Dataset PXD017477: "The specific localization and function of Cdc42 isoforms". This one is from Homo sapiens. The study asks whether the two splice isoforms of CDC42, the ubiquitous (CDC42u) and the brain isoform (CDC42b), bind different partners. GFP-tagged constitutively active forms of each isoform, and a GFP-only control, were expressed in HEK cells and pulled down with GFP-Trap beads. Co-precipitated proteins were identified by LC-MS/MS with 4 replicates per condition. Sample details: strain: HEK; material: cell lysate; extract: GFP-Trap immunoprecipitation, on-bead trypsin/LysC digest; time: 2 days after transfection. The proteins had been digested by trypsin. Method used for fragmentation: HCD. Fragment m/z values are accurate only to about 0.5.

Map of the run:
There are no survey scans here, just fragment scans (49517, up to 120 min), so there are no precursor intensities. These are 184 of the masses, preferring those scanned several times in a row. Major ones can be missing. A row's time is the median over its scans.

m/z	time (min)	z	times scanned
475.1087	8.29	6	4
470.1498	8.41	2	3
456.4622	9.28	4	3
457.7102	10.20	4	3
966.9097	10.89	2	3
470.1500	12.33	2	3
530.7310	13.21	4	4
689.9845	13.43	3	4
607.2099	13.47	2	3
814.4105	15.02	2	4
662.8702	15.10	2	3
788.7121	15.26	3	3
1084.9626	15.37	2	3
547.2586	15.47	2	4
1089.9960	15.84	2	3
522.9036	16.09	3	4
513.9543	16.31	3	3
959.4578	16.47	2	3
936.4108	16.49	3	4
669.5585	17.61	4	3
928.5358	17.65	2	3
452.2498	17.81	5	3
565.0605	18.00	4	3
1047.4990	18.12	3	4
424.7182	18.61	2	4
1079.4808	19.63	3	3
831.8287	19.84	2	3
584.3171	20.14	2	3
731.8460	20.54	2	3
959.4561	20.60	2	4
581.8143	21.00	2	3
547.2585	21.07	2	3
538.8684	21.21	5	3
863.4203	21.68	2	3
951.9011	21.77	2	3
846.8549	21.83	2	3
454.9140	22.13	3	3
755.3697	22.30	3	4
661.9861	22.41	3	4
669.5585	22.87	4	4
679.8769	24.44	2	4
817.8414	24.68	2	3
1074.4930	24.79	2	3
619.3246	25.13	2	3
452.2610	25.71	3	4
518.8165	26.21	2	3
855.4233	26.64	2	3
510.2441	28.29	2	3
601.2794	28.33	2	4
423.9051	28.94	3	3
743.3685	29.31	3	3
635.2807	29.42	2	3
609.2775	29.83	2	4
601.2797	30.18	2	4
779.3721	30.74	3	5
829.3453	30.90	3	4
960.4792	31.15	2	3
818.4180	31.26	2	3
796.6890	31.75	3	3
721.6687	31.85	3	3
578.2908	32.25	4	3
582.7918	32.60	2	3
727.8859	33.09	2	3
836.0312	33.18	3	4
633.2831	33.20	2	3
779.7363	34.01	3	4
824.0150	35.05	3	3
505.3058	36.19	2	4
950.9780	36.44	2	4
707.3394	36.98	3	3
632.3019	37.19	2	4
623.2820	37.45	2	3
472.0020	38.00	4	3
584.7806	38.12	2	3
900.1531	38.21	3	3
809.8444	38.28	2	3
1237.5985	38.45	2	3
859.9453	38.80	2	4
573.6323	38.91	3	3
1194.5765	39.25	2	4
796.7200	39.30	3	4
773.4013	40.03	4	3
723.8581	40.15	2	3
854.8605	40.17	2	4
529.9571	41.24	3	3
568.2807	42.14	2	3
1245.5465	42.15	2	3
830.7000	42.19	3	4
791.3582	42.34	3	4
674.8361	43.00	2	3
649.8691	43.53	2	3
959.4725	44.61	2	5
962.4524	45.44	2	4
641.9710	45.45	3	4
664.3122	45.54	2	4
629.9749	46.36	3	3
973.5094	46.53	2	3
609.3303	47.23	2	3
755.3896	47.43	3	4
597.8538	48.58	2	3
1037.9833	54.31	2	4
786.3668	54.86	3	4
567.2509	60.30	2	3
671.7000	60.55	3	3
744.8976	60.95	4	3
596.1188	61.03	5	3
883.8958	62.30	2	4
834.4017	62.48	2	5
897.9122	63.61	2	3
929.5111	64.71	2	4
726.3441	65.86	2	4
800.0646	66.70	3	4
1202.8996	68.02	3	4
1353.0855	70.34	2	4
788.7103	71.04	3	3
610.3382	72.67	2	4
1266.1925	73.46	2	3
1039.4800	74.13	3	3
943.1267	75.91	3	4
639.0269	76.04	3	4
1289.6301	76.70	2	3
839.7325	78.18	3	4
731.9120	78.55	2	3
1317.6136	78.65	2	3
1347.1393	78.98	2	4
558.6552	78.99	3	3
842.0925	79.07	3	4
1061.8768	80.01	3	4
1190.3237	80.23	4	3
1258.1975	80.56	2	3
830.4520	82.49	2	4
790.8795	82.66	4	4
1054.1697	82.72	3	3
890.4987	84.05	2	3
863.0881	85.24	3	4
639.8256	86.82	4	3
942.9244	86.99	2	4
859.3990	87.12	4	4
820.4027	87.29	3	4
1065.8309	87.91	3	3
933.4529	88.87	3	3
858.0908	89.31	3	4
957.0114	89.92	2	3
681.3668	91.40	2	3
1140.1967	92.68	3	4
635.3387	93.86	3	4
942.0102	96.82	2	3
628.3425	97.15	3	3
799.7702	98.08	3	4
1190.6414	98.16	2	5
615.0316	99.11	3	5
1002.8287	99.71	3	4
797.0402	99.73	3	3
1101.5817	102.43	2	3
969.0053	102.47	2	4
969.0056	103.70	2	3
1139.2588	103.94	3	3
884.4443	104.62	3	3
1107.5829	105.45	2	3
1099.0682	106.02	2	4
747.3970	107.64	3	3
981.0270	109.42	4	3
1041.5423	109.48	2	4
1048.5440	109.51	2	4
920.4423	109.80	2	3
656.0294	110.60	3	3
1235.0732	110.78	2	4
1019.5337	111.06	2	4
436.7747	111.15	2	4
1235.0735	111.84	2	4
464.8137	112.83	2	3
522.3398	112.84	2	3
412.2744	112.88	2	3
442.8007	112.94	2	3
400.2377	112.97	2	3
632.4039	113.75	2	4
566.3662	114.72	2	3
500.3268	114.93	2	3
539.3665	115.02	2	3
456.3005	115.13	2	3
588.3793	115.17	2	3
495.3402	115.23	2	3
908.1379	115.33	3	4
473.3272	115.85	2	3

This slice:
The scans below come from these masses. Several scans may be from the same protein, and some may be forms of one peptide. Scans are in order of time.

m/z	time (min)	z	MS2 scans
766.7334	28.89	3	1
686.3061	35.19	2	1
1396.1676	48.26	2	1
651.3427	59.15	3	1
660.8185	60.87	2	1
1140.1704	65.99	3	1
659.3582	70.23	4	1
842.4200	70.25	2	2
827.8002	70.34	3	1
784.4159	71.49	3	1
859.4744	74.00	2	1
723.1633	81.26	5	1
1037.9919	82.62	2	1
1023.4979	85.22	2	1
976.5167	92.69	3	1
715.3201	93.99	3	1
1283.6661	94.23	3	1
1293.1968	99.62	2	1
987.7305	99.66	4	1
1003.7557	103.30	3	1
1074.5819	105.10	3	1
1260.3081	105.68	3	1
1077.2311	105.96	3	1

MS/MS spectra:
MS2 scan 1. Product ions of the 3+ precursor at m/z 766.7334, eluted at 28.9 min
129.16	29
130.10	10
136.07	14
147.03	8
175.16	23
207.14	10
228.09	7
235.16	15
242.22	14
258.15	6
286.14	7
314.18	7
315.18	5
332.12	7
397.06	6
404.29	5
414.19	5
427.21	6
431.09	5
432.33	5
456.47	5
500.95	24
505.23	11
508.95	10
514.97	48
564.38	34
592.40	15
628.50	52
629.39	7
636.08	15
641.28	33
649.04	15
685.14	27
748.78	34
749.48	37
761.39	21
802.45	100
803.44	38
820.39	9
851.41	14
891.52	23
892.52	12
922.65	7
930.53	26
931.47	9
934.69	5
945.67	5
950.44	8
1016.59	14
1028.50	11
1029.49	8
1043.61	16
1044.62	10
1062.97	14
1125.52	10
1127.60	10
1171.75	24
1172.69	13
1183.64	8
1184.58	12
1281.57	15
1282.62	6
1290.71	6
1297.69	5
Sequences that fit:
  SMSRNPFAHVQLKPTVTNDR | high
Peaks accounted for:
175.16  y1
404.29  y3
505.23  y4
514.97  b9(2+)
564.38  b10(2+)
628.50  b11(2+)
636.08  y11(2+)
685.14  b12(2+)
748.78  b13(2+)
802.45  y7
803.44  y7 iso1
820.39  b7
891.52  b8
892.52  b8 iso1
930.53  y8
931.47  y8 iso1
1028.50  b9
1029.49  b9 iso1
1043.61  y9
1044.62  y9 iso1
1062.97  b19(2+)
1127.60  b10
1171.75  y10
1172.69  y10 iso1

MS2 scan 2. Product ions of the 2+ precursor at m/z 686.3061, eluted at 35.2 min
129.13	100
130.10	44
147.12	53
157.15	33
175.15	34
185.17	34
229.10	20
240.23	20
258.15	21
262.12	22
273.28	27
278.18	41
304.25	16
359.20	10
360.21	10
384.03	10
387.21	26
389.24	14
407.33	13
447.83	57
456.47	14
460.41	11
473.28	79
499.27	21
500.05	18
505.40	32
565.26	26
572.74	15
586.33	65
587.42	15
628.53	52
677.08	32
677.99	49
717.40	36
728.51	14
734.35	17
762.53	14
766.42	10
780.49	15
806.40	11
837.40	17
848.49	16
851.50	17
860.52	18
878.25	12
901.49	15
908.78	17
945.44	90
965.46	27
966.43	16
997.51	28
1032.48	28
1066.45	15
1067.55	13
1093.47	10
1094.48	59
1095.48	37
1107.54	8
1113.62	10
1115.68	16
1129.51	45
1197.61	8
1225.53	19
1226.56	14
Sequences that fit:
  RDDLSFCQEMK | fairly high
Peaks accounted for:
129.13  a1 or y1-H2O
147.12  y1
278.18  y2
359.20  a3
387.21  b3
389.24  y3-H2O
407.33  y3
677.08  p-H2O(2+)
734.35  b6
837.40  b7
965.46  b8
966.43  b8 iso1
1066.45  a9
1094.48  b9
1095.48  b9 iso1
1225.53  b10
1226.56  b10 iso1

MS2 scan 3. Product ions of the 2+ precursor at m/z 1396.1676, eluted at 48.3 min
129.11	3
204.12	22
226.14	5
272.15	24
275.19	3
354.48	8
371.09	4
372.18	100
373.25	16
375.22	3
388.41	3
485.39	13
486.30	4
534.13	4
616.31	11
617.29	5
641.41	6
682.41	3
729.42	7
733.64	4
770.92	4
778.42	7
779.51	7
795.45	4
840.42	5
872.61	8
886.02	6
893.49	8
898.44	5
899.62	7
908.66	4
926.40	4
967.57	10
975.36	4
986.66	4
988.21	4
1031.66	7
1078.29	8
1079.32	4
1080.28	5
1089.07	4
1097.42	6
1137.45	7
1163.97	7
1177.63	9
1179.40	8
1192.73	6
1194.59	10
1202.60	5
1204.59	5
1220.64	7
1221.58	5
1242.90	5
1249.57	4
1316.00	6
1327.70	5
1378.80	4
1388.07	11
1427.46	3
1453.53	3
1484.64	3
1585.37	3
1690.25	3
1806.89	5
Sequences that fit:
  GGPPGQFHDNANGGQNGTVQEIMIPAGK | high
Peaks accounted for:
129.11  y1-H2O
204.12  y2
275.19  y3
372.18  y4
373.25  y4 iso1
485.39  y5
486.30  y5 iso1
616.31  y6
617.29  y6 iso1
641.41  b7
729.42  y7
778.42  b8
840.42  y8-H2O
893.49  b9
967.57  b20(2+)
986.66  y9
1078.29  b11
1079.32  b11 iso1
1192.73  b12
1249.57  b13
1388.07  p-NH3(2+)

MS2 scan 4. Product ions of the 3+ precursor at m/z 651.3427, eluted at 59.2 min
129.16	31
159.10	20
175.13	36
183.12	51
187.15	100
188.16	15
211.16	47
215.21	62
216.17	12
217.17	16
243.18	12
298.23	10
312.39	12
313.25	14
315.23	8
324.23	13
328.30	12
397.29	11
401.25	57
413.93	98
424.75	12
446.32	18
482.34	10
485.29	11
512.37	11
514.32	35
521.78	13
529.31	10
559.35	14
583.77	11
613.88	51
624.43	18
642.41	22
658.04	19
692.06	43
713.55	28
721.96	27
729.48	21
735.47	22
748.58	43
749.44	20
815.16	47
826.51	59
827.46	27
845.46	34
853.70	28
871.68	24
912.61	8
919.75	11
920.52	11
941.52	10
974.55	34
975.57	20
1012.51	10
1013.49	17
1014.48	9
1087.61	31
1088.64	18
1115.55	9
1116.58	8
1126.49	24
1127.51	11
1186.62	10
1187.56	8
Sequences that fit:
  LPLWQQACADPSKIPER | fairly high
Peaks accounted for:
159.10  immonium W
175.13  y1
183.12  a2
211.16  b2
324.23  b3
401.25  y3
413.93  y7(2+)
482.34  a4
514.32  y4
613.88  y16(3+)
624.43  y5-H2O
642.41  y5
658.04  y12(2+)
721.96  y13(2+)
729.48  y6
815.16  y14(2+)
826.51  y7
827.46  y7 iso1
871.68  y15(2+)
941.52  y8
1012.51  y9
1115.55  y10
1126.49  b10
1127.51  b10 iso1
1186.62  y11
1187.56  y11 iso1

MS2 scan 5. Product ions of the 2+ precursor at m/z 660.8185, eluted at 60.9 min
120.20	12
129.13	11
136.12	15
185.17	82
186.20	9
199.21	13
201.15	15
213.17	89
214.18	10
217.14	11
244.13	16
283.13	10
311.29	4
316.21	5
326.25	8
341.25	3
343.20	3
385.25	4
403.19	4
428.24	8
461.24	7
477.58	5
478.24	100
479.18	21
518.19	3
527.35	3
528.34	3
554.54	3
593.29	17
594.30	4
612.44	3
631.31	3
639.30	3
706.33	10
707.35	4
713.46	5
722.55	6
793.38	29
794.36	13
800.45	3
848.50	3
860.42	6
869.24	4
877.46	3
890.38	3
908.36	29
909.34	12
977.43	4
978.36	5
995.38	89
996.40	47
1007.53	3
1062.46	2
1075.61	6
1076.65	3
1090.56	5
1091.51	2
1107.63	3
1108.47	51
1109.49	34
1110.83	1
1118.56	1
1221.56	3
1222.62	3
Sequences that fit:
  VLISDSLDPCCR | fairly high
Peaks accounted for:
185.17  a2
213.17  b2
326.25  b3
385.25  a4
461.24  y4-NH3
478.24  y4
479.18  y4 iso1
528.34  b5
593.29  y5
594.30  y5 iso1
706.33  y6
707.35  y6 iso1
793.38  y7
794.36  y7 iso1
890.38  y8-H2O
908.36  y8
909.34  y8 iso1
977.43  y9-H2O
978.36  y9-NH3
995.38  y9
996.40  y9 iso1
1090.56  y10-H2O
1108.47  y10
1109.49  y10 iso1
1118.56  a11
1221.56  y11
1222.62  y11 iso1

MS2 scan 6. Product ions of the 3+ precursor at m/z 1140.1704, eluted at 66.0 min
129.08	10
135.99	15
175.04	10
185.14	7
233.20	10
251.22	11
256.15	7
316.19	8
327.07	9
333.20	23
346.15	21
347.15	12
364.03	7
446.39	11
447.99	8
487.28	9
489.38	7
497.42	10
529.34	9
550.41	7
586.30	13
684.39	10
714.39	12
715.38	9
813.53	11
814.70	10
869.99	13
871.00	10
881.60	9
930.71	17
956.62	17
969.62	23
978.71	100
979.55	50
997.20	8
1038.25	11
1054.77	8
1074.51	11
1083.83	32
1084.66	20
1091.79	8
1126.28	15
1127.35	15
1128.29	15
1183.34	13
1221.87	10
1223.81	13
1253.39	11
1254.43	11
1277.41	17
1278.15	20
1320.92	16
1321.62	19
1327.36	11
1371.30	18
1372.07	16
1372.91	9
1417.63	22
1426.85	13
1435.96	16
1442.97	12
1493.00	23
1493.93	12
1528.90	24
Sequences that fit:
  YSLADQTSGDQSPLPPCTPTPPCAEM[+15.9949]RE[-18.0106]DSAR | very low
  YSLADQTSGDQSPLPPCTPTPPCAEM[+15.9949]RED[-18.0106]SAR | very low
  YSLADQTSGDQSPLPPCTPTPPCAE[-18.0106]M[+15.9949]REDSAR | very low
  YSLADQTSGDQSPLPPCTPT[-18.0106]PPCAEM[+15.9949]REDSAR | very low
Peaks accounted for, assuming the first:
135.99  immonium Y
175.04  y1
251.22  b2
316.19  y3-NH3
333.20  y3
346.15  b3-H2O
364.03  b3
447.99  y4
550.41  b5
881.60  y16(2+)
969.62  y18-H2O(2+)
978.71  y18(2+)
1038.25  b10
1074.51  y20-H2O(2+)
1083.83  y20(2+)
1253.39  b12
1254.43  b12 iso1
1277.41  y24(2+)
1320.92  y25(2+)
1371.30  y26(2+)
1493.00  y28(2+)

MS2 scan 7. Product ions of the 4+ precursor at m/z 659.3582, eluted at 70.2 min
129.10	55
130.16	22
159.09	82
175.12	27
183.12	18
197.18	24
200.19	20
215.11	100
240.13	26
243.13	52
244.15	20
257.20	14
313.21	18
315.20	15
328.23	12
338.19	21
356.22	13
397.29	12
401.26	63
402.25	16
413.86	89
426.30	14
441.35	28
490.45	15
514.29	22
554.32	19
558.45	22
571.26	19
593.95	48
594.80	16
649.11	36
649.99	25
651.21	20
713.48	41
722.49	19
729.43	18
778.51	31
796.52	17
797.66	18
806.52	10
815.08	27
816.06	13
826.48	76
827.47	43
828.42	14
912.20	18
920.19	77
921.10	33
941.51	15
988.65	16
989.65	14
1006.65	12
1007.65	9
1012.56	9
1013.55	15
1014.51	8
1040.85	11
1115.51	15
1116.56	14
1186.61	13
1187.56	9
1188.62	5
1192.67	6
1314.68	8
Relative to scan 4, this peptide measures about 682.40 Da heavier. The peaks in common include that scan's y6, y7, y7(2+), y8, y9, y10, y11 and y14(2+). Shifted by that mass: that scan's b3 to 1006.65 (b9 here).
Sequences that fit:
  ELLAQKLPLWQQACADPSKIPER | fairly high
Peaks accounted for:
159.09  immonium W
175.12  y1
215.11  a2
243.13  b2
328.23  a3
338.19  b3-H2O
356.22  b3
401.26  y3
402.25  y3 iso1
413.86  y7(2+)
514.29  y4
558.45  y10(2+)
593.95  y11(2+)
729.43  y6
778.51  b7-H2O
796.52  b7
815.08  y14(2+)
826.48  y7
827.47  y7 iso1
920.19  y16(2+)
941.51  y8
1006.65  b9
1007.65  b9 iso1
1012.56  y9
1040.85  y18(2+)
1115.51  y10
1116.56  y10 iso1
1186.61  y11
1187.56  y11 iso1
1192.67  b10
1314.68  y12

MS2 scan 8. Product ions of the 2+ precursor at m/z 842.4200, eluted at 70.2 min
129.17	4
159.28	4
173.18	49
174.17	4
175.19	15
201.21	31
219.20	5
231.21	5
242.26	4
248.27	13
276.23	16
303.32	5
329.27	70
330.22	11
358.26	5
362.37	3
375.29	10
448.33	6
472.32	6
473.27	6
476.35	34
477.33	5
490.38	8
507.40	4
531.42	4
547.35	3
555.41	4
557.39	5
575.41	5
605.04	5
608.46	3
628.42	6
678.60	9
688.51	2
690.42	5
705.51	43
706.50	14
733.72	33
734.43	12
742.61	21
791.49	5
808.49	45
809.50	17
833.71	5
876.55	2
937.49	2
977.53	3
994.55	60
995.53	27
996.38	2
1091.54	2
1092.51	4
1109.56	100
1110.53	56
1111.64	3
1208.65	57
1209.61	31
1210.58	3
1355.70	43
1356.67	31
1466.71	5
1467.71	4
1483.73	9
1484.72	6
Sequences that fit:
  SIQFVDWCPTGFKVG | fairly high
Peaks accounted for:
159.28  immonium W
173.18  a2
175.19  y2
201.21  b2
303.32  y3
329.27  b3
448.33  a4
476.35  b4
477.33  b4 iso1
490.38  y5-NH3
507.40  y5
547.35  a5
555.41  y10(2+)
557.39  b5-H2O
575.41  b5
605.04  y11(2+)
608.46  y6
678.60  y12(2+)
688.51  y7-NH3
690.42  b6
705.51  y7
706.50  y7 iso1
742.61  y13(2+)
791.49  y8-NH3
808.49  y8
809.50  y8 iso1
833.71  p-H2O(2+)
876.55  b7
977.53  y9-NH3
994.55  y9
995.53  y9 iso1
1091.54  y10-H2O
1092.51  y10-NH3
1109.56  y10
1110.53  y10 iso1
1208.65  y11
1209.61  y11 iso1
1355.70  y12
1356.67  y12 iso1
1466.71  y13-NH3
1467.71  y13-NH3 iso1
1483.73  y13
1484.72  y13 iso1

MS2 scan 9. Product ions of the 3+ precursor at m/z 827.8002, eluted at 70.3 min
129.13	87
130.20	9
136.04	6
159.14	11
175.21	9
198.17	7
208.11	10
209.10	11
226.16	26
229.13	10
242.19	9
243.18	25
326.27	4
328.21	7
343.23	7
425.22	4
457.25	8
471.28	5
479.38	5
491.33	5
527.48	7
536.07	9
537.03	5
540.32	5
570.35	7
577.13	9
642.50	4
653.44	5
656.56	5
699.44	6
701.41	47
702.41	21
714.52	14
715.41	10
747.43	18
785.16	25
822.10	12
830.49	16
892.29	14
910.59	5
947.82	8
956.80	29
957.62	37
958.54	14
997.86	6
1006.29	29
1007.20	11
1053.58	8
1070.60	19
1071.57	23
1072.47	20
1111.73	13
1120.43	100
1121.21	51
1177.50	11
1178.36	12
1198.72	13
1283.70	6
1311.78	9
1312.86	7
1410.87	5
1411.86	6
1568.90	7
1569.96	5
Sequences that fit:
  KNPMVETLGTVLQLKQPLNTTR | high
Peaks accounted for:
175.21  y1
226.16  b2-NH3
243.18  b2
457.25  b8(2+)
471.28  b4
479.38  y8(2+)
491.33  y4
536.07  y9(2+) or b10(2+)
570.35  b5
642.50  b12(2+)
656.56  y11(2+)
699.44  b6
701.41  y6
702.41  y6 iso1
747.43  y20(3+) or y13-H2O(2+)
785.16  y14(2+)
822.10  p-H2O(3+)
892.29  y16(2+)
956.80  y17(2+)
957.62  y8
958.54  y8 iso1
1006.29  y18(2+)
1070.60  y9
1071.57  b10
1120.43  y20(2+)
1177.50  y21(2+)
1198.72  y10
1283.70  b12
1311.78  y11
1312.86  y11 iso1
1410.87  y12
1411.86  b13
1568.90  y14
1569.96  y14 iso1

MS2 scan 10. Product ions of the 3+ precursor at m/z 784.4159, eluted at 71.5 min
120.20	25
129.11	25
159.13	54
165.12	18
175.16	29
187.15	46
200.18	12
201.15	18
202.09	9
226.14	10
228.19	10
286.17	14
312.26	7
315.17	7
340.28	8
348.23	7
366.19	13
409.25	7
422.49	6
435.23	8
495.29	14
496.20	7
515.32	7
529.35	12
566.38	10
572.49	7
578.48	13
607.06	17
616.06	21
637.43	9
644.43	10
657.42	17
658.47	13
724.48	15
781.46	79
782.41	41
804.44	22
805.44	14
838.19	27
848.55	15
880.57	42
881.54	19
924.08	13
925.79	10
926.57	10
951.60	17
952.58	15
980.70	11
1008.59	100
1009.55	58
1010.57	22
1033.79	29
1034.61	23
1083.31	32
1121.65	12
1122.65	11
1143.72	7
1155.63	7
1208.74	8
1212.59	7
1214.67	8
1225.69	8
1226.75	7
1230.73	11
Sequences that fit:
  SVVSQRFPQNSIGAVGSAMFLR | high
Peaks accounted for:
120.20  immonium F
159.13  a2
175.16  y1
187.15  b2
286.17  b3
435.23  y3
515.32  b9(2+)
566.38  y4
572.49  b10(2+)
607.06  b11-H2O(2+)
616.06  b11(2+)
637.43  y5
657.42  b6
724.48  y6
781.46  y7
782.41  y7 iso1
804.44  b7
805.44  b7 iso1
880.57  y8
881.54  y8 iso1
951.60  y9
1008.59  y10
1009.55  y10 iso1
1033.79  y19(2+)
1083.31  y20(2+)
1121.65  y11
1143.72  b10
1208.74  y12
1212.59  b11-H2O
1230.73  b11

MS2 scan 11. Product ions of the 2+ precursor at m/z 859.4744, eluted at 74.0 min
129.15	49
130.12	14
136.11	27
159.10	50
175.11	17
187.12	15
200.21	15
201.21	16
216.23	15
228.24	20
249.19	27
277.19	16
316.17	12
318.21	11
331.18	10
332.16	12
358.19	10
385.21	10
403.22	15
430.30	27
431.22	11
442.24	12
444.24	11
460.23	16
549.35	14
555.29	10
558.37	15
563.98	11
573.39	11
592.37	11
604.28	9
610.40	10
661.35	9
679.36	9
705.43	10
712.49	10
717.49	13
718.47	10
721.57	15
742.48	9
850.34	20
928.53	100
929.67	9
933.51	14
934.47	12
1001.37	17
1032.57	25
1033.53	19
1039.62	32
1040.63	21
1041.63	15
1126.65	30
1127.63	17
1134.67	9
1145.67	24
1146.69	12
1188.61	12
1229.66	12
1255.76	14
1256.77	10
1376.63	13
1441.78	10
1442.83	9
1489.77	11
Sequences that fit:
  TGSVDIIVTDLPFGKR | fairly high
Peaks accounted for:
159.10  b2
175.11  y1
442.24  b5-H2O
460.23  b5
555.29  b6-H2O
573.39  b6 or y10(2+)
604.28  y5
717.49  y6
850.34  p-H2O(2+)
933.51  y8
1001.37  b10
1032.57  y9
1033.53  y9 iso1
1145.67  y10
1146.69  y10 iso1

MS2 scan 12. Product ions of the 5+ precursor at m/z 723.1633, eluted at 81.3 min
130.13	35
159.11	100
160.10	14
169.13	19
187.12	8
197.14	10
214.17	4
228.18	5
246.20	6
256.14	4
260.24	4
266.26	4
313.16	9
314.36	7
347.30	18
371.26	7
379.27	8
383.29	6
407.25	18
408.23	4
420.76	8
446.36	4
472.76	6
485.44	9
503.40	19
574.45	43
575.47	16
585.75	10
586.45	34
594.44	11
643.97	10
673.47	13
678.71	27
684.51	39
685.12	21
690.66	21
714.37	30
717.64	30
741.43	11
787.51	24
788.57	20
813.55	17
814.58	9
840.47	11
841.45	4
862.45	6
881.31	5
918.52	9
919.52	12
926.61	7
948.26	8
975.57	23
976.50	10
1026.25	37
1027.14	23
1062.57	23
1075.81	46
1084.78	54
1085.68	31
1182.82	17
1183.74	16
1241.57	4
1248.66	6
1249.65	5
Sequences that fit:
  LGVHPLSCHGWVLGEHGDSSVPVWSGMNVAGVSLK | fairly high
Peaks accounted for:
130.13  y1-NH3
159.11  immonium W
260.24  y2
347.30  y3
379.27  a4
407.25  b4
408.23  b4 iso1
446.36  y4
472.76  b9(2+)
485.44  y5-H2O
503.40  y5
574.45  y6
575.47  y6 iso1
594.44  b11(2+)
643.97  b12(2+)
673.47  y7
690.66  b20(3+)
787.51  y8
918.52  y9
926.61  b9-H2O
948.26  b18(2+)
975.57  y10
976.50  y10 iso1
1026.25  b20-H2O(2+)
1062.57  y11
1075.81  b21-H2O(2+)
1084.78  b21(2+)
1182.82  b23(2+)
1248.66  y12
1249.65  y12 iso1

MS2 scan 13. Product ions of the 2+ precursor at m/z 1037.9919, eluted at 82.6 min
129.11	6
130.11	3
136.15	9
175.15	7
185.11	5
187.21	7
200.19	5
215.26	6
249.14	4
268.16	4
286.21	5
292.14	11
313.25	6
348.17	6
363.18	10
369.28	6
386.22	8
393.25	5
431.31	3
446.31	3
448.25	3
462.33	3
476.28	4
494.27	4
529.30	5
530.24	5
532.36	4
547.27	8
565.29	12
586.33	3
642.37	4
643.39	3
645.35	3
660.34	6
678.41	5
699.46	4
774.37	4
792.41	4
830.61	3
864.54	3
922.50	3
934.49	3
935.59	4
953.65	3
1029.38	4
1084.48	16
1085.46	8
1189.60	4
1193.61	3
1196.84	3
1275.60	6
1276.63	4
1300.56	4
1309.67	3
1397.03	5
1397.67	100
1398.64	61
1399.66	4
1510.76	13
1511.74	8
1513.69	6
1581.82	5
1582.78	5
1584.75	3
Sequences that fit:
  TTYQALPCLPSMYGYPNR | fairly high
Peaks accounted for:
136.15  immonium Y
185.11  b2-H2O
348.17  b3-H2O
369.28  y3-NH3
386.22  y3
476.28  b4-H2O
494.27  b4
532.36  y4-NH3
547.27  b5-H2O
565.29  b5
660.34  b6-H2O
678.41  b6
699.46  y12(2+)
1084.48  y9
1085.46  y9 iso1
1300.56  y11
1397.67  y12
1398.64  y12 iso1
1510.76  y13
1511.74  y13 iso1
1581.82  y14
1582.78  y14 iso1

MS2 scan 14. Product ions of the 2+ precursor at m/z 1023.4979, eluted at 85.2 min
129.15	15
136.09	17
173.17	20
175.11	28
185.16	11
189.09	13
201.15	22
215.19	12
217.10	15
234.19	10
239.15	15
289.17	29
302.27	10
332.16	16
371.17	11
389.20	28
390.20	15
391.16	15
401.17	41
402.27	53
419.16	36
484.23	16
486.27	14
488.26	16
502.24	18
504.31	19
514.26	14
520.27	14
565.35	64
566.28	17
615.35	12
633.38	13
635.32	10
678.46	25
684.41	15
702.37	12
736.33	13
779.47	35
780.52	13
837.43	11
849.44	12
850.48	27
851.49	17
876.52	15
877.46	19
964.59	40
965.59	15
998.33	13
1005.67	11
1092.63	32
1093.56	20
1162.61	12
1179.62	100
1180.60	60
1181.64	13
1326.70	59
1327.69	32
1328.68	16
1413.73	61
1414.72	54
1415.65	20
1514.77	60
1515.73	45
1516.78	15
Sequences that fit:
  LCDSLTSFSQNATLYLNR | fairly high
Peaks accounted for:
136.09  immonium Y
175.11  y1
189.09  a2
217.10  b2
289.17  y2
332.16  b3
391.16  a4
401.17  b4-H2O
402.27  y3
419.16  b4
504.31  a5
514.26  b5-H2O
565.35  y4
566.28  y4 iso1
615.35  b6-H2O
633.38  b6
678.46  y5
702.37  b7-H2O
779.47  y6
780.52  y6 iso1
849.44  b8-H2O
850.48  y7
851.49  y7 iso1
964.59  y8
965.59  y8 iso1
1092.63  y9
1093.56  y9 iso1
1162.61  y10-NH3
1179.62  y10
1180.60  y10 iso1
1326.70  y11
1327.69  y11 iso1
1413.73  y12
1414.72  y12 iso1
1514.77  y13
1515.73  y13 iso1

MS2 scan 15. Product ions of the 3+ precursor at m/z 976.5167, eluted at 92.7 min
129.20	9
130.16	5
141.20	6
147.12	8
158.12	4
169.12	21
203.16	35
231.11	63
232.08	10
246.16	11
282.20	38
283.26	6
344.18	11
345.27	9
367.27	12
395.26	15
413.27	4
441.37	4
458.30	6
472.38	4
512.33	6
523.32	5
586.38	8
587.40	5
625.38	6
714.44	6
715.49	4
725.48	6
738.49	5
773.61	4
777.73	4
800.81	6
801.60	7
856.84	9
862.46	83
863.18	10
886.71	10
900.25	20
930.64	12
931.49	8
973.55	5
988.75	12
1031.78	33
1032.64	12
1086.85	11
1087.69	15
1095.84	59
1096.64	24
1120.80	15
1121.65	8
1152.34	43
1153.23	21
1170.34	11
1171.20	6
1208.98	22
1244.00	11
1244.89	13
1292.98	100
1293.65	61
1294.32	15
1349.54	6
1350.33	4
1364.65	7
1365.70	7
Sequences that fit:
  MVIPALIQSDSGDSIEVSRNVEEIVVK | high
Peaks accounted for:
129.20  y1-H2O
147.12  y1
203.16  a2
231.11  b2
246.16  y2
344.18  b3
413.27  a4
458.30  y4
512.33  b5
625.38  b6
738.49  b7
862.46  y24(3+)
900.25  y25(3+)
930.64  y17(2+)
1031.78  y19(2+)
1095.84  y20(2+)
1152.34  y21(2+)
1208.98  y22(2+)
1244.00  y23(2+)
1292.98  y24(2+)
1349.54  y25(2+)

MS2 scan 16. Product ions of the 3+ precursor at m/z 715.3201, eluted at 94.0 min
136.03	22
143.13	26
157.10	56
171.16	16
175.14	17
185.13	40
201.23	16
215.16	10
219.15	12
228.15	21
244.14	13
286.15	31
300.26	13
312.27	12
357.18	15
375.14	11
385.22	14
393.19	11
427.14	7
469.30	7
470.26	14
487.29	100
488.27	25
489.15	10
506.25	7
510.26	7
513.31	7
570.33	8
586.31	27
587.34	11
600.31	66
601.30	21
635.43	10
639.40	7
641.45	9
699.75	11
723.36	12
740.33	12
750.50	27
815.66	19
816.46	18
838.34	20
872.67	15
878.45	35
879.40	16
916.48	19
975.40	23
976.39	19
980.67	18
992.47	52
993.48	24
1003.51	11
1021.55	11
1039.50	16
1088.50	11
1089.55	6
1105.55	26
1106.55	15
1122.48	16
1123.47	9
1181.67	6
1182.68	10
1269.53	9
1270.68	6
Sequences that fit:
  ALESLMTEFFHDCTTNER | fairly high
Peaks accounted for:
157.10  a2 or y1-H2O
175.14  y1
185.13  b2
286.15  a3
375.14  y9(3+)
635.43  y10(2+)
699.75  y11(2+)
723.36  y6
750.50  y12(2+)
838.34  y7
872.67  y14(2+)
975.40  y8
980.67  y16(2+)
1122.48  y9
1123.47  y9 iso1
1269.53  y10
1270.68  y10 iso1

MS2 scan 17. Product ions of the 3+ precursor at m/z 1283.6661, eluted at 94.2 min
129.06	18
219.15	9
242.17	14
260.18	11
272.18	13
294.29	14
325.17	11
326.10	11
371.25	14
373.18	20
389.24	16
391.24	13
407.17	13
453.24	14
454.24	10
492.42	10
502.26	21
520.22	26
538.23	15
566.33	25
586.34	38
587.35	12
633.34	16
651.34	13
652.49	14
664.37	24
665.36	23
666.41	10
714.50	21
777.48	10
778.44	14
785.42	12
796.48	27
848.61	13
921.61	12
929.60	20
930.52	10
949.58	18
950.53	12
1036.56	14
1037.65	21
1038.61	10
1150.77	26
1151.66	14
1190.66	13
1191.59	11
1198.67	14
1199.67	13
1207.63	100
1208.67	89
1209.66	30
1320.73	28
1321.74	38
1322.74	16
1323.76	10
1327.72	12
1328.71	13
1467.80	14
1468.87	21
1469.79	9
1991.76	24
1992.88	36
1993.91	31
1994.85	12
Sequences that fit:
  MTSSKIEM(ox)PGEVKADPAALM(ox)ASLHLLPSPTPNLEIK | medium
  M(ox)TSSKIEMPGEVKADPAALM(ox)ASLHLLPSPTPNLEIK | very low
Peaks accounted for, assuming the first:
129.06  y1-H2O
242.17  y2-H2O
260.18  y2
325.17  b6(2+)
371.25  y3-H2O
389.24  y3
407.17  b4
502.26  y4
664.37  y18(3+)
777.48  b7
796.48  y7-H2O
848.61  y24(3+)
921.61  b18-H2O(2+)
1207.63  b11
1321.74  y12 or y25(2+)

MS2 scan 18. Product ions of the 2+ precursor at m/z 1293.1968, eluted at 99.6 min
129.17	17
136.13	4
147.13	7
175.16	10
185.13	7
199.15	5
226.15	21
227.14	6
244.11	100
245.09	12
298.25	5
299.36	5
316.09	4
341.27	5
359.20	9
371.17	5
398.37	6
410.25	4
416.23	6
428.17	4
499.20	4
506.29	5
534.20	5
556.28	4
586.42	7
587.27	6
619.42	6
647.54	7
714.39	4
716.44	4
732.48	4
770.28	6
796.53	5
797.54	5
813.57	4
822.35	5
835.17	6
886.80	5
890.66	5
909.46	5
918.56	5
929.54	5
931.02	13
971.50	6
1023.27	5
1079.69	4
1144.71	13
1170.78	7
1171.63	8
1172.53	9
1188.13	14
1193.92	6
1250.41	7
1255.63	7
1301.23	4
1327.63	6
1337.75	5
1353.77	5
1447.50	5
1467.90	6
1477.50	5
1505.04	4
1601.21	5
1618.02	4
Sequences that fit:
  LALPQSDASLLSRDEVASLLFDPK | high
Peaks accounted for:
129.17  y1-H2O
147.13  y1
185.13  b2
226.15  y2-H2O
244.11  y2
298.25  b3
341.27  y3-H2O
359.20  y3
619.42  y5
714.39  y6-H2O
732.48  y6
796.53  b8
931.02  y17(2+)
971.50  y9-H2O
1144.71  y21(2+)
1467.90  b14

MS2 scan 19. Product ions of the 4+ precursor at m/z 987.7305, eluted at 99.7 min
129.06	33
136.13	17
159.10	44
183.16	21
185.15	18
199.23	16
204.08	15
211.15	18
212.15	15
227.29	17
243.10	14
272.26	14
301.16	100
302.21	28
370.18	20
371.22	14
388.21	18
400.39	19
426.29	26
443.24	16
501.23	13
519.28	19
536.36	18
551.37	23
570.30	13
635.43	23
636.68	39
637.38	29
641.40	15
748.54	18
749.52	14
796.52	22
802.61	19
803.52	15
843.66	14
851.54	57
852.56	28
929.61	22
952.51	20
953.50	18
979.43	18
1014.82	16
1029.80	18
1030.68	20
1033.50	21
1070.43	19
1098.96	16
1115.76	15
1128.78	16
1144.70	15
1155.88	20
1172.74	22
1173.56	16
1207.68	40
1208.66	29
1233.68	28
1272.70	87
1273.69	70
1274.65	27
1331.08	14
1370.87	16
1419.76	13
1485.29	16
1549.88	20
Sequences that fit:
  GDILHVISQEDPNWWQAYREGDEDNQPLAGLVPGK as its M+1 isotope | medium
  GDILHVISQEDPN(deam)WWQAYREGDEDNQPLAGLVPGK | very low
Peaks accounted for, assuming the first:
129.06  y1-H2O
136.13  immonium Y
159.10  immonium W
204.08  y2
301.16  y3
400.39  y4
426.29  y9(2+)
536.36  b5
570.30  y6
635.43  b6
641.40  y7
748.54  b7
851.54  y9
852.56  y9 iso1
952.51  y25(3+) or b24(3+)
1207.68  b11
1208.66  y12
1370.87  y24(2+)

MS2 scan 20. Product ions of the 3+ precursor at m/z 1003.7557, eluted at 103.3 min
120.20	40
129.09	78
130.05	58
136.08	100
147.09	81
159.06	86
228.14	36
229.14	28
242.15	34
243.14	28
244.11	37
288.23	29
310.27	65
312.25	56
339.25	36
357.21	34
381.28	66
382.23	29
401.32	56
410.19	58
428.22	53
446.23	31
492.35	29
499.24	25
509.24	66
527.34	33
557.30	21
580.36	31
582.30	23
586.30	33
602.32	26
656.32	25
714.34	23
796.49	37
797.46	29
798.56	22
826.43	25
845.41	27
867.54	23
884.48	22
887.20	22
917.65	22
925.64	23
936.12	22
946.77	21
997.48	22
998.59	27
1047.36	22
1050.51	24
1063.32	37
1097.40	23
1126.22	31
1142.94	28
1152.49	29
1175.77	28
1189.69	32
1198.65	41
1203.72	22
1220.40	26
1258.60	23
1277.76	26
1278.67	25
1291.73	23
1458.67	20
Sequences that fit:
  EGTS[-18.0106]AVENLNEMQCM[+15.9949]WFQTECAQAYK | very low
  EGTS[-18.0106]AVENLNEM[+15.9949]QCMWFQTECAQAYK | very low
  E[-18.0106]GTSAVENLNEM[+15.9949]QCMWFQTECAQAYK | very low
Peaks accounted for, assuming the first:
120.20  immonium F
129.09  y1-H2O
136.08  immonium Y
147.09  y1
159.06  immonium W
288.23  b3
310.27  y2
357.21  b4
381.28  y3
410.19  b5-H2O
428.22  b5
492.35  y4-NH3
499.24  b10(2+) or a6
509.24  y4
527.34  b6
580.36  y5
656.32  b7
997.48  b10
1291.73  y21(2+)

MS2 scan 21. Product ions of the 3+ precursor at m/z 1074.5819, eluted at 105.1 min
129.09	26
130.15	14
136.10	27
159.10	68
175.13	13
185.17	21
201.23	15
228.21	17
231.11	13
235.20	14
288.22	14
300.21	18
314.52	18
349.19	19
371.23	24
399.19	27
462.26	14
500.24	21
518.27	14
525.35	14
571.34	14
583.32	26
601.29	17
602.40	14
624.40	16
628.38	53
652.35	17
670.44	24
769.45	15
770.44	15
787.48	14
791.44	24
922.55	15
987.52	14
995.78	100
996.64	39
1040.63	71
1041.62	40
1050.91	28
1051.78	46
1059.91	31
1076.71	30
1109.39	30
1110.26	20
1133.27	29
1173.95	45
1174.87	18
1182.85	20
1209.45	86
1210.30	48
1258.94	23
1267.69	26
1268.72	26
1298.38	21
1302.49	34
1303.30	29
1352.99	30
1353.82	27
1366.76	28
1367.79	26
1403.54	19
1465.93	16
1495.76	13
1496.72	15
Sequences that fit:
  ETWTTSVAEVQPSVLQVVNLPLVERPVCK | fairly high
Peaks accounted for:
129.09  y1-H2O
159.10  immonium W
175.13  y3(2+)
231.11  b2
349.19  y3
399.19  b3-H2O
500.24  b4-H2O
518.27  b4
601.29  b5-H2O
787.48  b7-H2O
987.52  b9-H2O
995.78  y18(2+)
1040.63  y9
1041.62  y9 iso1
1059.91  y19(2+)
1109.39  y20(2+)
1173.95  y21(2+)
1209.45  y22(2+)
1258.94  y23(2+)
1267.69  y11
1268.72  y11 iso1
1302.49  y24(2+)
1352.99  y25(2+)
1366.76  y12
1367.79  y12 iso1
1403.54  y26(2+)
1465.93  y13
1496.72  y27(2+)

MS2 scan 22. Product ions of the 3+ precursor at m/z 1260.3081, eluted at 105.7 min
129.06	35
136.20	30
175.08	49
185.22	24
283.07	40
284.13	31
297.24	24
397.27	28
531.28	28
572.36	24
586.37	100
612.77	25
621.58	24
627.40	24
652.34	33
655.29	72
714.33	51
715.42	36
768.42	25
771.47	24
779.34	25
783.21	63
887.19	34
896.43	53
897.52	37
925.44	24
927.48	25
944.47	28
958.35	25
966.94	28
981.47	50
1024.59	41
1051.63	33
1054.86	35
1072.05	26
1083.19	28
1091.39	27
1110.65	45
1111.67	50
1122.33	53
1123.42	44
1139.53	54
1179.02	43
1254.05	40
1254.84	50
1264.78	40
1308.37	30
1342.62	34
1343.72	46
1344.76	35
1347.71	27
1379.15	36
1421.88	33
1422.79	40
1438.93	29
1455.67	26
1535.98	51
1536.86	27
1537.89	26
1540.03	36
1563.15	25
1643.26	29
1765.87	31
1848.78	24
Sequences that fit:
  FQEHLQLQNLGINPANIGFSTLTMESDKFICIR as its M+1 isotope | medium
  FQEHLQLQN[+0.9840]LGINPANIGFSTLTMESDKFICIR | very low
Peaks accounted for, assuming the first:
175.08  y1
621.58  y10(2+)
627.40  a5
655.29  b5
768.42  b13(2+)
779.34  y6
783.21  b6
896.43  b7
897.52  b7 iso1
981.47  y8
1024.59  b8
1110.65  y9
1111.67  b20(2+)
1122.33  y20(2+)
1179.02  y21(2+)
1254.05  p-H2O(3+)
1342.62  y11
1421.88  b12
1455.67  y12
1535.98  b13
1536.86  b13 iso1

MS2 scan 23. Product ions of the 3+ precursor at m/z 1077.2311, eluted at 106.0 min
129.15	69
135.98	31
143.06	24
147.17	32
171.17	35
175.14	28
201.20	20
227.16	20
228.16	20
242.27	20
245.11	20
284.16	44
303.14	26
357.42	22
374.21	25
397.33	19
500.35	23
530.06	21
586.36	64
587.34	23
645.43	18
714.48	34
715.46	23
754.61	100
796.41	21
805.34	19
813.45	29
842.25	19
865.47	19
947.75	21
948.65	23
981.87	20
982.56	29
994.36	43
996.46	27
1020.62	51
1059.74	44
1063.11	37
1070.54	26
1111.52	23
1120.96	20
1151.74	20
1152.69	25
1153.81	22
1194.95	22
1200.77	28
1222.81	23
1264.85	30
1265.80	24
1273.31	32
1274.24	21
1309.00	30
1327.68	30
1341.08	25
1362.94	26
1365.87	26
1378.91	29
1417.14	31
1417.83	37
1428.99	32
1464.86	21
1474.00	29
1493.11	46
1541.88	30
Sequences that fit:
  AVLICLAQ[+0.9840]LGEPELRDSRDELLASMMAGVK | very low
  AVLICLAQLGEPELRDSRDELLASMMAGVK as its M+1 isotope | very low
Peaks accounted for, assuming the first:
129.15  y1-H2O
147.17  y1
171.17  b2
228.16  y2-H2O
284.16  b3
303.14  y3
374.21  y4
397.33  b4
500.35  b5
754.61  y14(2+)
813.45  b8
1020.62  y10
1059.74  y19(2+)
1152.69  y21(2+)
1264.85  y23-H2O(2+) or y12
1309.00  y24(2+)
1365.87  y25(2+)
1417.14  y26(2+)
1428.99  b26(2+)
1474.00  y27(2+)
1493.11  b28(2+)

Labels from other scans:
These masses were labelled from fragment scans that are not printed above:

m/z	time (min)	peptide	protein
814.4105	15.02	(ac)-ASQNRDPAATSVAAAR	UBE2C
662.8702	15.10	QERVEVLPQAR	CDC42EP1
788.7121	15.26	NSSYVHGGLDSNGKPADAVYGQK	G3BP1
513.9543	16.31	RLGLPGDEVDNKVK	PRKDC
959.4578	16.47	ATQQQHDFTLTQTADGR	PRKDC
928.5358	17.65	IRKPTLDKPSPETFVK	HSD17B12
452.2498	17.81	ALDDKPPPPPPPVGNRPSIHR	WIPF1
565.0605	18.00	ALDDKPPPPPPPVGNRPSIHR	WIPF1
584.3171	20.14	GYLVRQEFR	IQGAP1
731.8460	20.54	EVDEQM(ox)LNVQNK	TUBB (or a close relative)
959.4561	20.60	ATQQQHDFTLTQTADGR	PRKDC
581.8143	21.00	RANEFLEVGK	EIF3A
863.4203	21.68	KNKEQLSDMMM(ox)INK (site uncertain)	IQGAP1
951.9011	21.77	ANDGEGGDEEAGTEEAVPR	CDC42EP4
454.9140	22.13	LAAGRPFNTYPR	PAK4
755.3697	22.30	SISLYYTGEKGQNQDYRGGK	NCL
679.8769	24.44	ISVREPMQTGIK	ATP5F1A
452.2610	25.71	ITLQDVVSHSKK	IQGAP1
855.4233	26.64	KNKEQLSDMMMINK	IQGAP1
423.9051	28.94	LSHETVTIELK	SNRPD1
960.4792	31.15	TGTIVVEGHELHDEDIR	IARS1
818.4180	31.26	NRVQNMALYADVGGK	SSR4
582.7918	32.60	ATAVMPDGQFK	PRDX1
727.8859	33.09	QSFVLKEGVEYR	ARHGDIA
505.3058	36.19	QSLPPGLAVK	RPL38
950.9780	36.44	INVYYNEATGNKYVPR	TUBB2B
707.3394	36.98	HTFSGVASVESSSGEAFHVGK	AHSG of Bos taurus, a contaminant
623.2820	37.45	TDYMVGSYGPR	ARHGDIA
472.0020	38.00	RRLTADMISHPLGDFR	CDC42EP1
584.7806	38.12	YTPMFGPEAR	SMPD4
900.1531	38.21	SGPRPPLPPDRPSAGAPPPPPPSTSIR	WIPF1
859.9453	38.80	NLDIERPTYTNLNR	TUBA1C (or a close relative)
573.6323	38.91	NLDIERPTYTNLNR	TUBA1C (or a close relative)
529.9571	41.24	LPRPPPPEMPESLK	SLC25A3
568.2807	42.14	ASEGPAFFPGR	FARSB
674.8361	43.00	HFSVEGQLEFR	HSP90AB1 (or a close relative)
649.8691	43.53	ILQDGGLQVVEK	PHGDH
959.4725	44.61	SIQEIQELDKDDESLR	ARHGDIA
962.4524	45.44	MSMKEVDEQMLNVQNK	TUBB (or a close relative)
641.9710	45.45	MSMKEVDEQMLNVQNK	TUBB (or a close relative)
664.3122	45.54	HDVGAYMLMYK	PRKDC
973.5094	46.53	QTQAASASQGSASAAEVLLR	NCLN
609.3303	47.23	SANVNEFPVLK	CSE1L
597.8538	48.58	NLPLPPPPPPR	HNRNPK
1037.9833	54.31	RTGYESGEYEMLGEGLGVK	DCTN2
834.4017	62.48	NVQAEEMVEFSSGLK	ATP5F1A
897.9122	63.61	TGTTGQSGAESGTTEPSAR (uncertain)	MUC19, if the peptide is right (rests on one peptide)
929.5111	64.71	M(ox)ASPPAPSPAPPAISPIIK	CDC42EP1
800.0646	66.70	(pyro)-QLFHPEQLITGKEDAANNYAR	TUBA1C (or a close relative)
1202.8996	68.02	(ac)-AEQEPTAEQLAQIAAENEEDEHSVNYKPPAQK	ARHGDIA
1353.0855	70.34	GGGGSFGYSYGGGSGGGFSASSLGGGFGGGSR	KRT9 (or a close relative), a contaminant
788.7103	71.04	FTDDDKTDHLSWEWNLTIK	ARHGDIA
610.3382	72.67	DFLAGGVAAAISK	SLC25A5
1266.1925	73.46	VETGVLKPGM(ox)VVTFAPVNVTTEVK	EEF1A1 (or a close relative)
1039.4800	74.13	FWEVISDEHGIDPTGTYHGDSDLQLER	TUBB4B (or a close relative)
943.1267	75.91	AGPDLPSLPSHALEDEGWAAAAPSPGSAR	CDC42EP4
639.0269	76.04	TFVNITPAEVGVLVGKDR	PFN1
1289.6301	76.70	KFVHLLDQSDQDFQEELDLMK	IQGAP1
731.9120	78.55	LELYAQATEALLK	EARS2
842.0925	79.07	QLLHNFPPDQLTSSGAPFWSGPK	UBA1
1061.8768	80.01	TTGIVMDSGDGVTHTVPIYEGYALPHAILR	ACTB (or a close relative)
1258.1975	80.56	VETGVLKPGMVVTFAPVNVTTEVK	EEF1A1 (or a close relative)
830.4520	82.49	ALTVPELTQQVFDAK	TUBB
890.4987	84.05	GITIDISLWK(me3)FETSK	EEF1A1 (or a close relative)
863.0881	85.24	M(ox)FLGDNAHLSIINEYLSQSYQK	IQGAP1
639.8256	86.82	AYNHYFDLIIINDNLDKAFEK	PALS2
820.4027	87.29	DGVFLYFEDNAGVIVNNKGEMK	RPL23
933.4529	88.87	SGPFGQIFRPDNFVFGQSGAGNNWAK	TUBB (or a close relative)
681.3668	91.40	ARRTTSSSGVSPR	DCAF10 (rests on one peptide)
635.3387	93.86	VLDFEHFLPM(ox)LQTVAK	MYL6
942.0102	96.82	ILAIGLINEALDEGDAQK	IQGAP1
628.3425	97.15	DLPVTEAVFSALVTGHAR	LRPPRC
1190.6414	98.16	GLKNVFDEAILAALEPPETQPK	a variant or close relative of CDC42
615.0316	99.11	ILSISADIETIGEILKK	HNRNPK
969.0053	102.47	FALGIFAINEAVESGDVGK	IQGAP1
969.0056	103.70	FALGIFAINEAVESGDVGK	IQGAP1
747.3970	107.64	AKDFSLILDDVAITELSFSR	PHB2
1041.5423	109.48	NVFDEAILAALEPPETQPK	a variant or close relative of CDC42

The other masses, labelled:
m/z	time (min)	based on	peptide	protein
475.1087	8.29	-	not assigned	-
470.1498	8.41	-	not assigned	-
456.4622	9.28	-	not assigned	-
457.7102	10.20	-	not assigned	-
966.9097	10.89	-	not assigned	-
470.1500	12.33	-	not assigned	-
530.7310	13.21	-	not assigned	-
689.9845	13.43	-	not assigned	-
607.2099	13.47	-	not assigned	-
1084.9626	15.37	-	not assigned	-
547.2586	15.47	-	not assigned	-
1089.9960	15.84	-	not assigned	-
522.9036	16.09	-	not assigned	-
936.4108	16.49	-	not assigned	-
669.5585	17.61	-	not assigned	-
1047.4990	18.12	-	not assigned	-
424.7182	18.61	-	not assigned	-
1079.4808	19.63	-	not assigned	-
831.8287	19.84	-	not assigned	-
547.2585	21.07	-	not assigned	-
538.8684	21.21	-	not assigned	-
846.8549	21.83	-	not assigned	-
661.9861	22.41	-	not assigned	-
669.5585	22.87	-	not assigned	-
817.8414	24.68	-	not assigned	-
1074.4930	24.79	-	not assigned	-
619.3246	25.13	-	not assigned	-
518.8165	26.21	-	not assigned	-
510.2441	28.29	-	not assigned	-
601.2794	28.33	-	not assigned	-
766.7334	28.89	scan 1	SMSRNPFAHVQLKPTVTNDR	BAIAP2
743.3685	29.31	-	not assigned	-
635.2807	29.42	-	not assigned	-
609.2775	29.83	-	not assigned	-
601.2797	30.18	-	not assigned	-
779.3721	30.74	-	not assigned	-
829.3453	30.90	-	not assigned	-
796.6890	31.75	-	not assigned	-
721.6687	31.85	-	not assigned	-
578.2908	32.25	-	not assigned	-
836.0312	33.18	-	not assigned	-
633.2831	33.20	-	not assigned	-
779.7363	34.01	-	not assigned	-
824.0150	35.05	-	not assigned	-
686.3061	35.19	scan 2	RDDLSFCQEMK	NF1
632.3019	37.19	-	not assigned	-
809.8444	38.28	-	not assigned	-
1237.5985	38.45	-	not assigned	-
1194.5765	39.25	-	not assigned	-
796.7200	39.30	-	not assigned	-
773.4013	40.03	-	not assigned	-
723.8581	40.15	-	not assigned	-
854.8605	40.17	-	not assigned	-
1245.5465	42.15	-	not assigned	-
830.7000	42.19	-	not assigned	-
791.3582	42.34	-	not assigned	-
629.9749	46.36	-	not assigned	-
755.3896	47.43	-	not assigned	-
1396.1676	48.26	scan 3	GGPPGQFHDNANGGQNGTVQEIMIPAGK	KHSRP
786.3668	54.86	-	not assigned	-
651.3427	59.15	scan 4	LPLWQQACADPSKIPER	BAIAP2
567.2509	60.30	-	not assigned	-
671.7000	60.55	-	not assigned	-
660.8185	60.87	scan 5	VLISDSLDPCCR	PHGDH
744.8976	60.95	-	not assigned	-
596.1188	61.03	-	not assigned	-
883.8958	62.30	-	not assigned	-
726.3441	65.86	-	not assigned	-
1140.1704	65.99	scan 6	YSLADQTSGDQSPLPPCTPTPPCAEM[+15.9949]RE[-18.0106]DSAR (only a guess)	PTPN11, if the peptide is right
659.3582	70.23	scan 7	ELLAQKLPLWQQACADPSKIPER	BAIAP2
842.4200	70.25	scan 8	SIQFVDWCPTGFKVG	TUBA1B (or a close relative)
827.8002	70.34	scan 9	KNPMVETLGTVLQLKQPLNTTR	PTPN11
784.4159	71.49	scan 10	SVVSQRFPQNSIGAVGSAMFLR	NF1
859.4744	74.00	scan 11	TGSVDIIVTDLPFGKR	THUMPD3
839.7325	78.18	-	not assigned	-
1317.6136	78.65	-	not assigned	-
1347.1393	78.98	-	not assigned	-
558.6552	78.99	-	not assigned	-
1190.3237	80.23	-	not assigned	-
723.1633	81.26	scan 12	LGVHPLSCHGWVLGEHGDSSVPVWSGMNVAGVSLK	LDHA
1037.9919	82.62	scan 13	TTYQALPCLPSMYGYPNR	COPA
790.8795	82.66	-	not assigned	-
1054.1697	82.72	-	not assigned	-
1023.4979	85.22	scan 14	LCDSLTSFSQNATLYLNR	GEMIN4
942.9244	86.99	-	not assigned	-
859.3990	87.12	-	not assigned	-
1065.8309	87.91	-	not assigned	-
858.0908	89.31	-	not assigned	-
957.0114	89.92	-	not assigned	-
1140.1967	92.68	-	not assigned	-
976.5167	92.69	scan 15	MVIPALIQSDSGDSIEVSRNVEEIVVK	HEATR1
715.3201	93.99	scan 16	ALESLMTEFFHDCTTNER	XPO6
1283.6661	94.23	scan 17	MTSSKIEM(ox)PGEVKADPAALM(ox)ASLHLLPSPTPNLEIK (site uncertain)	ALDH1A2
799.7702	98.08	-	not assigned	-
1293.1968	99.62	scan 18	LALPQSDASLLSRDEVASLLFDPK	HEATR1
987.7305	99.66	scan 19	GDILHVISQEDPNWWQAYREGDEDNQPLAGLVPGK as its M+1 isotope (uncertain)	PALS1, if the peptide is right
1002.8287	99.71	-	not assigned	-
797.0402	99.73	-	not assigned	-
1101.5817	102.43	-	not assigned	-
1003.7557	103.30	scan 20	EGTS[-18.0106]AVENLNEMQCM[+15.9949]WFQTECAQAYK (only a guess)	NAA15, if the peptide is right
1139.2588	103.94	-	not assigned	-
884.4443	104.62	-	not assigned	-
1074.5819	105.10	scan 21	ETWTTSVAEVQPSVLQVVNLPLVERPVCK	F2 of Bos taurus, a contaminant
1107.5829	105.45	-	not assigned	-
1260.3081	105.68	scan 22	FQEHLQLQNLGINPANIGFSTLTMESDKFICIR as its M+1 isotope (uncertain)	CLTC, if the peptide is right
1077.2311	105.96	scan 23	AVLICLAQ[+0.9840]LGEPELRDSRDELLASMMAGVK (only a guess)	TELO2, if the peptide is right
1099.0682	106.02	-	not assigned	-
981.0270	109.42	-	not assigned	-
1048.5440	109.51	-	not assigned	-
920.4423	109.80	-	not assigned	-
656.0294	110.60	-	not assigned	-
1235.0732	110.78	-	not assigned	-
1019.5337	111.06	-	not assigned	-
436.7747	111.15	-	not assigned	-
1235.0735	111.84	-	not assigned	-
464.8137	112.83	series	probably an ethoxylated polymer, in a series 44.026 Da apart in neutral mass	-
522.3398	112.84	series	probably an ethoxylated polymer, in a series 44.026 Da apart in neutral mass	-
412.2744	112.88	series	probably an ethoxylated polymer, in a series 44.026 Da apart in neutral mass	-
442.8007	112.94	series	probably an ethoxylated polymer, in a series 44.026 Da apart in neutral mass	-
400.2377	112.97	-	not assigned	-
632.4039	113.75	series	probably an ethoxylated polymer, in a series 44.026 Da apart in neutral mass	-
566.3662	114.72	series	probably an ethoxylated polymer, in a series 44.026 Da apart in neutral mass	-
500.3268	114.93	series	probably an ethoxylated polymer, in a series 44.026 Da apart in neutral mass	-
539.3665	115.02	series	probably an ethoxylated polymer, in a series 44.026 Da apart in neutral mass	-
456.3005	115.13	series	probably an ethoxylated polymer, in a series 44.026 Da apart in neutral mass	-
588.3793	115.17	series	probably an ethoxylated polymer, in a series 44.026 Da apart in neutral mass	-
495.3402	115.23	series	probably an ethoxylated polymer, in a series 44.026 Da apart in neutral mass	-
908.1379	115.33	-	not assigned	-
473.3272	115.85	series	probably an ethoxylated polymer, in a series 44.026 Da apart in neutral mass	-

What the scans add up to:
- Scans 1, 4 and 7: 3 peptides of BAR/IMD domain-containing adapter protein 2 (BAIAP2, Q9UQB8). These scans cover residues 217-239 and 509-528 of its 552 residues.
- Scans 2 and 10: 2 peptides of Neurofibromin (NF1, P21359). These scans cover residues 1026-1036 and 1391-1412 of its 2839 residues.
- Scans 15 and 18: 2 peptides of HEAT repeat-containing protein 1 (HEATR1, Q9H583). These scans cover residues 11-34 and 1352-1378 of its 2144 residues.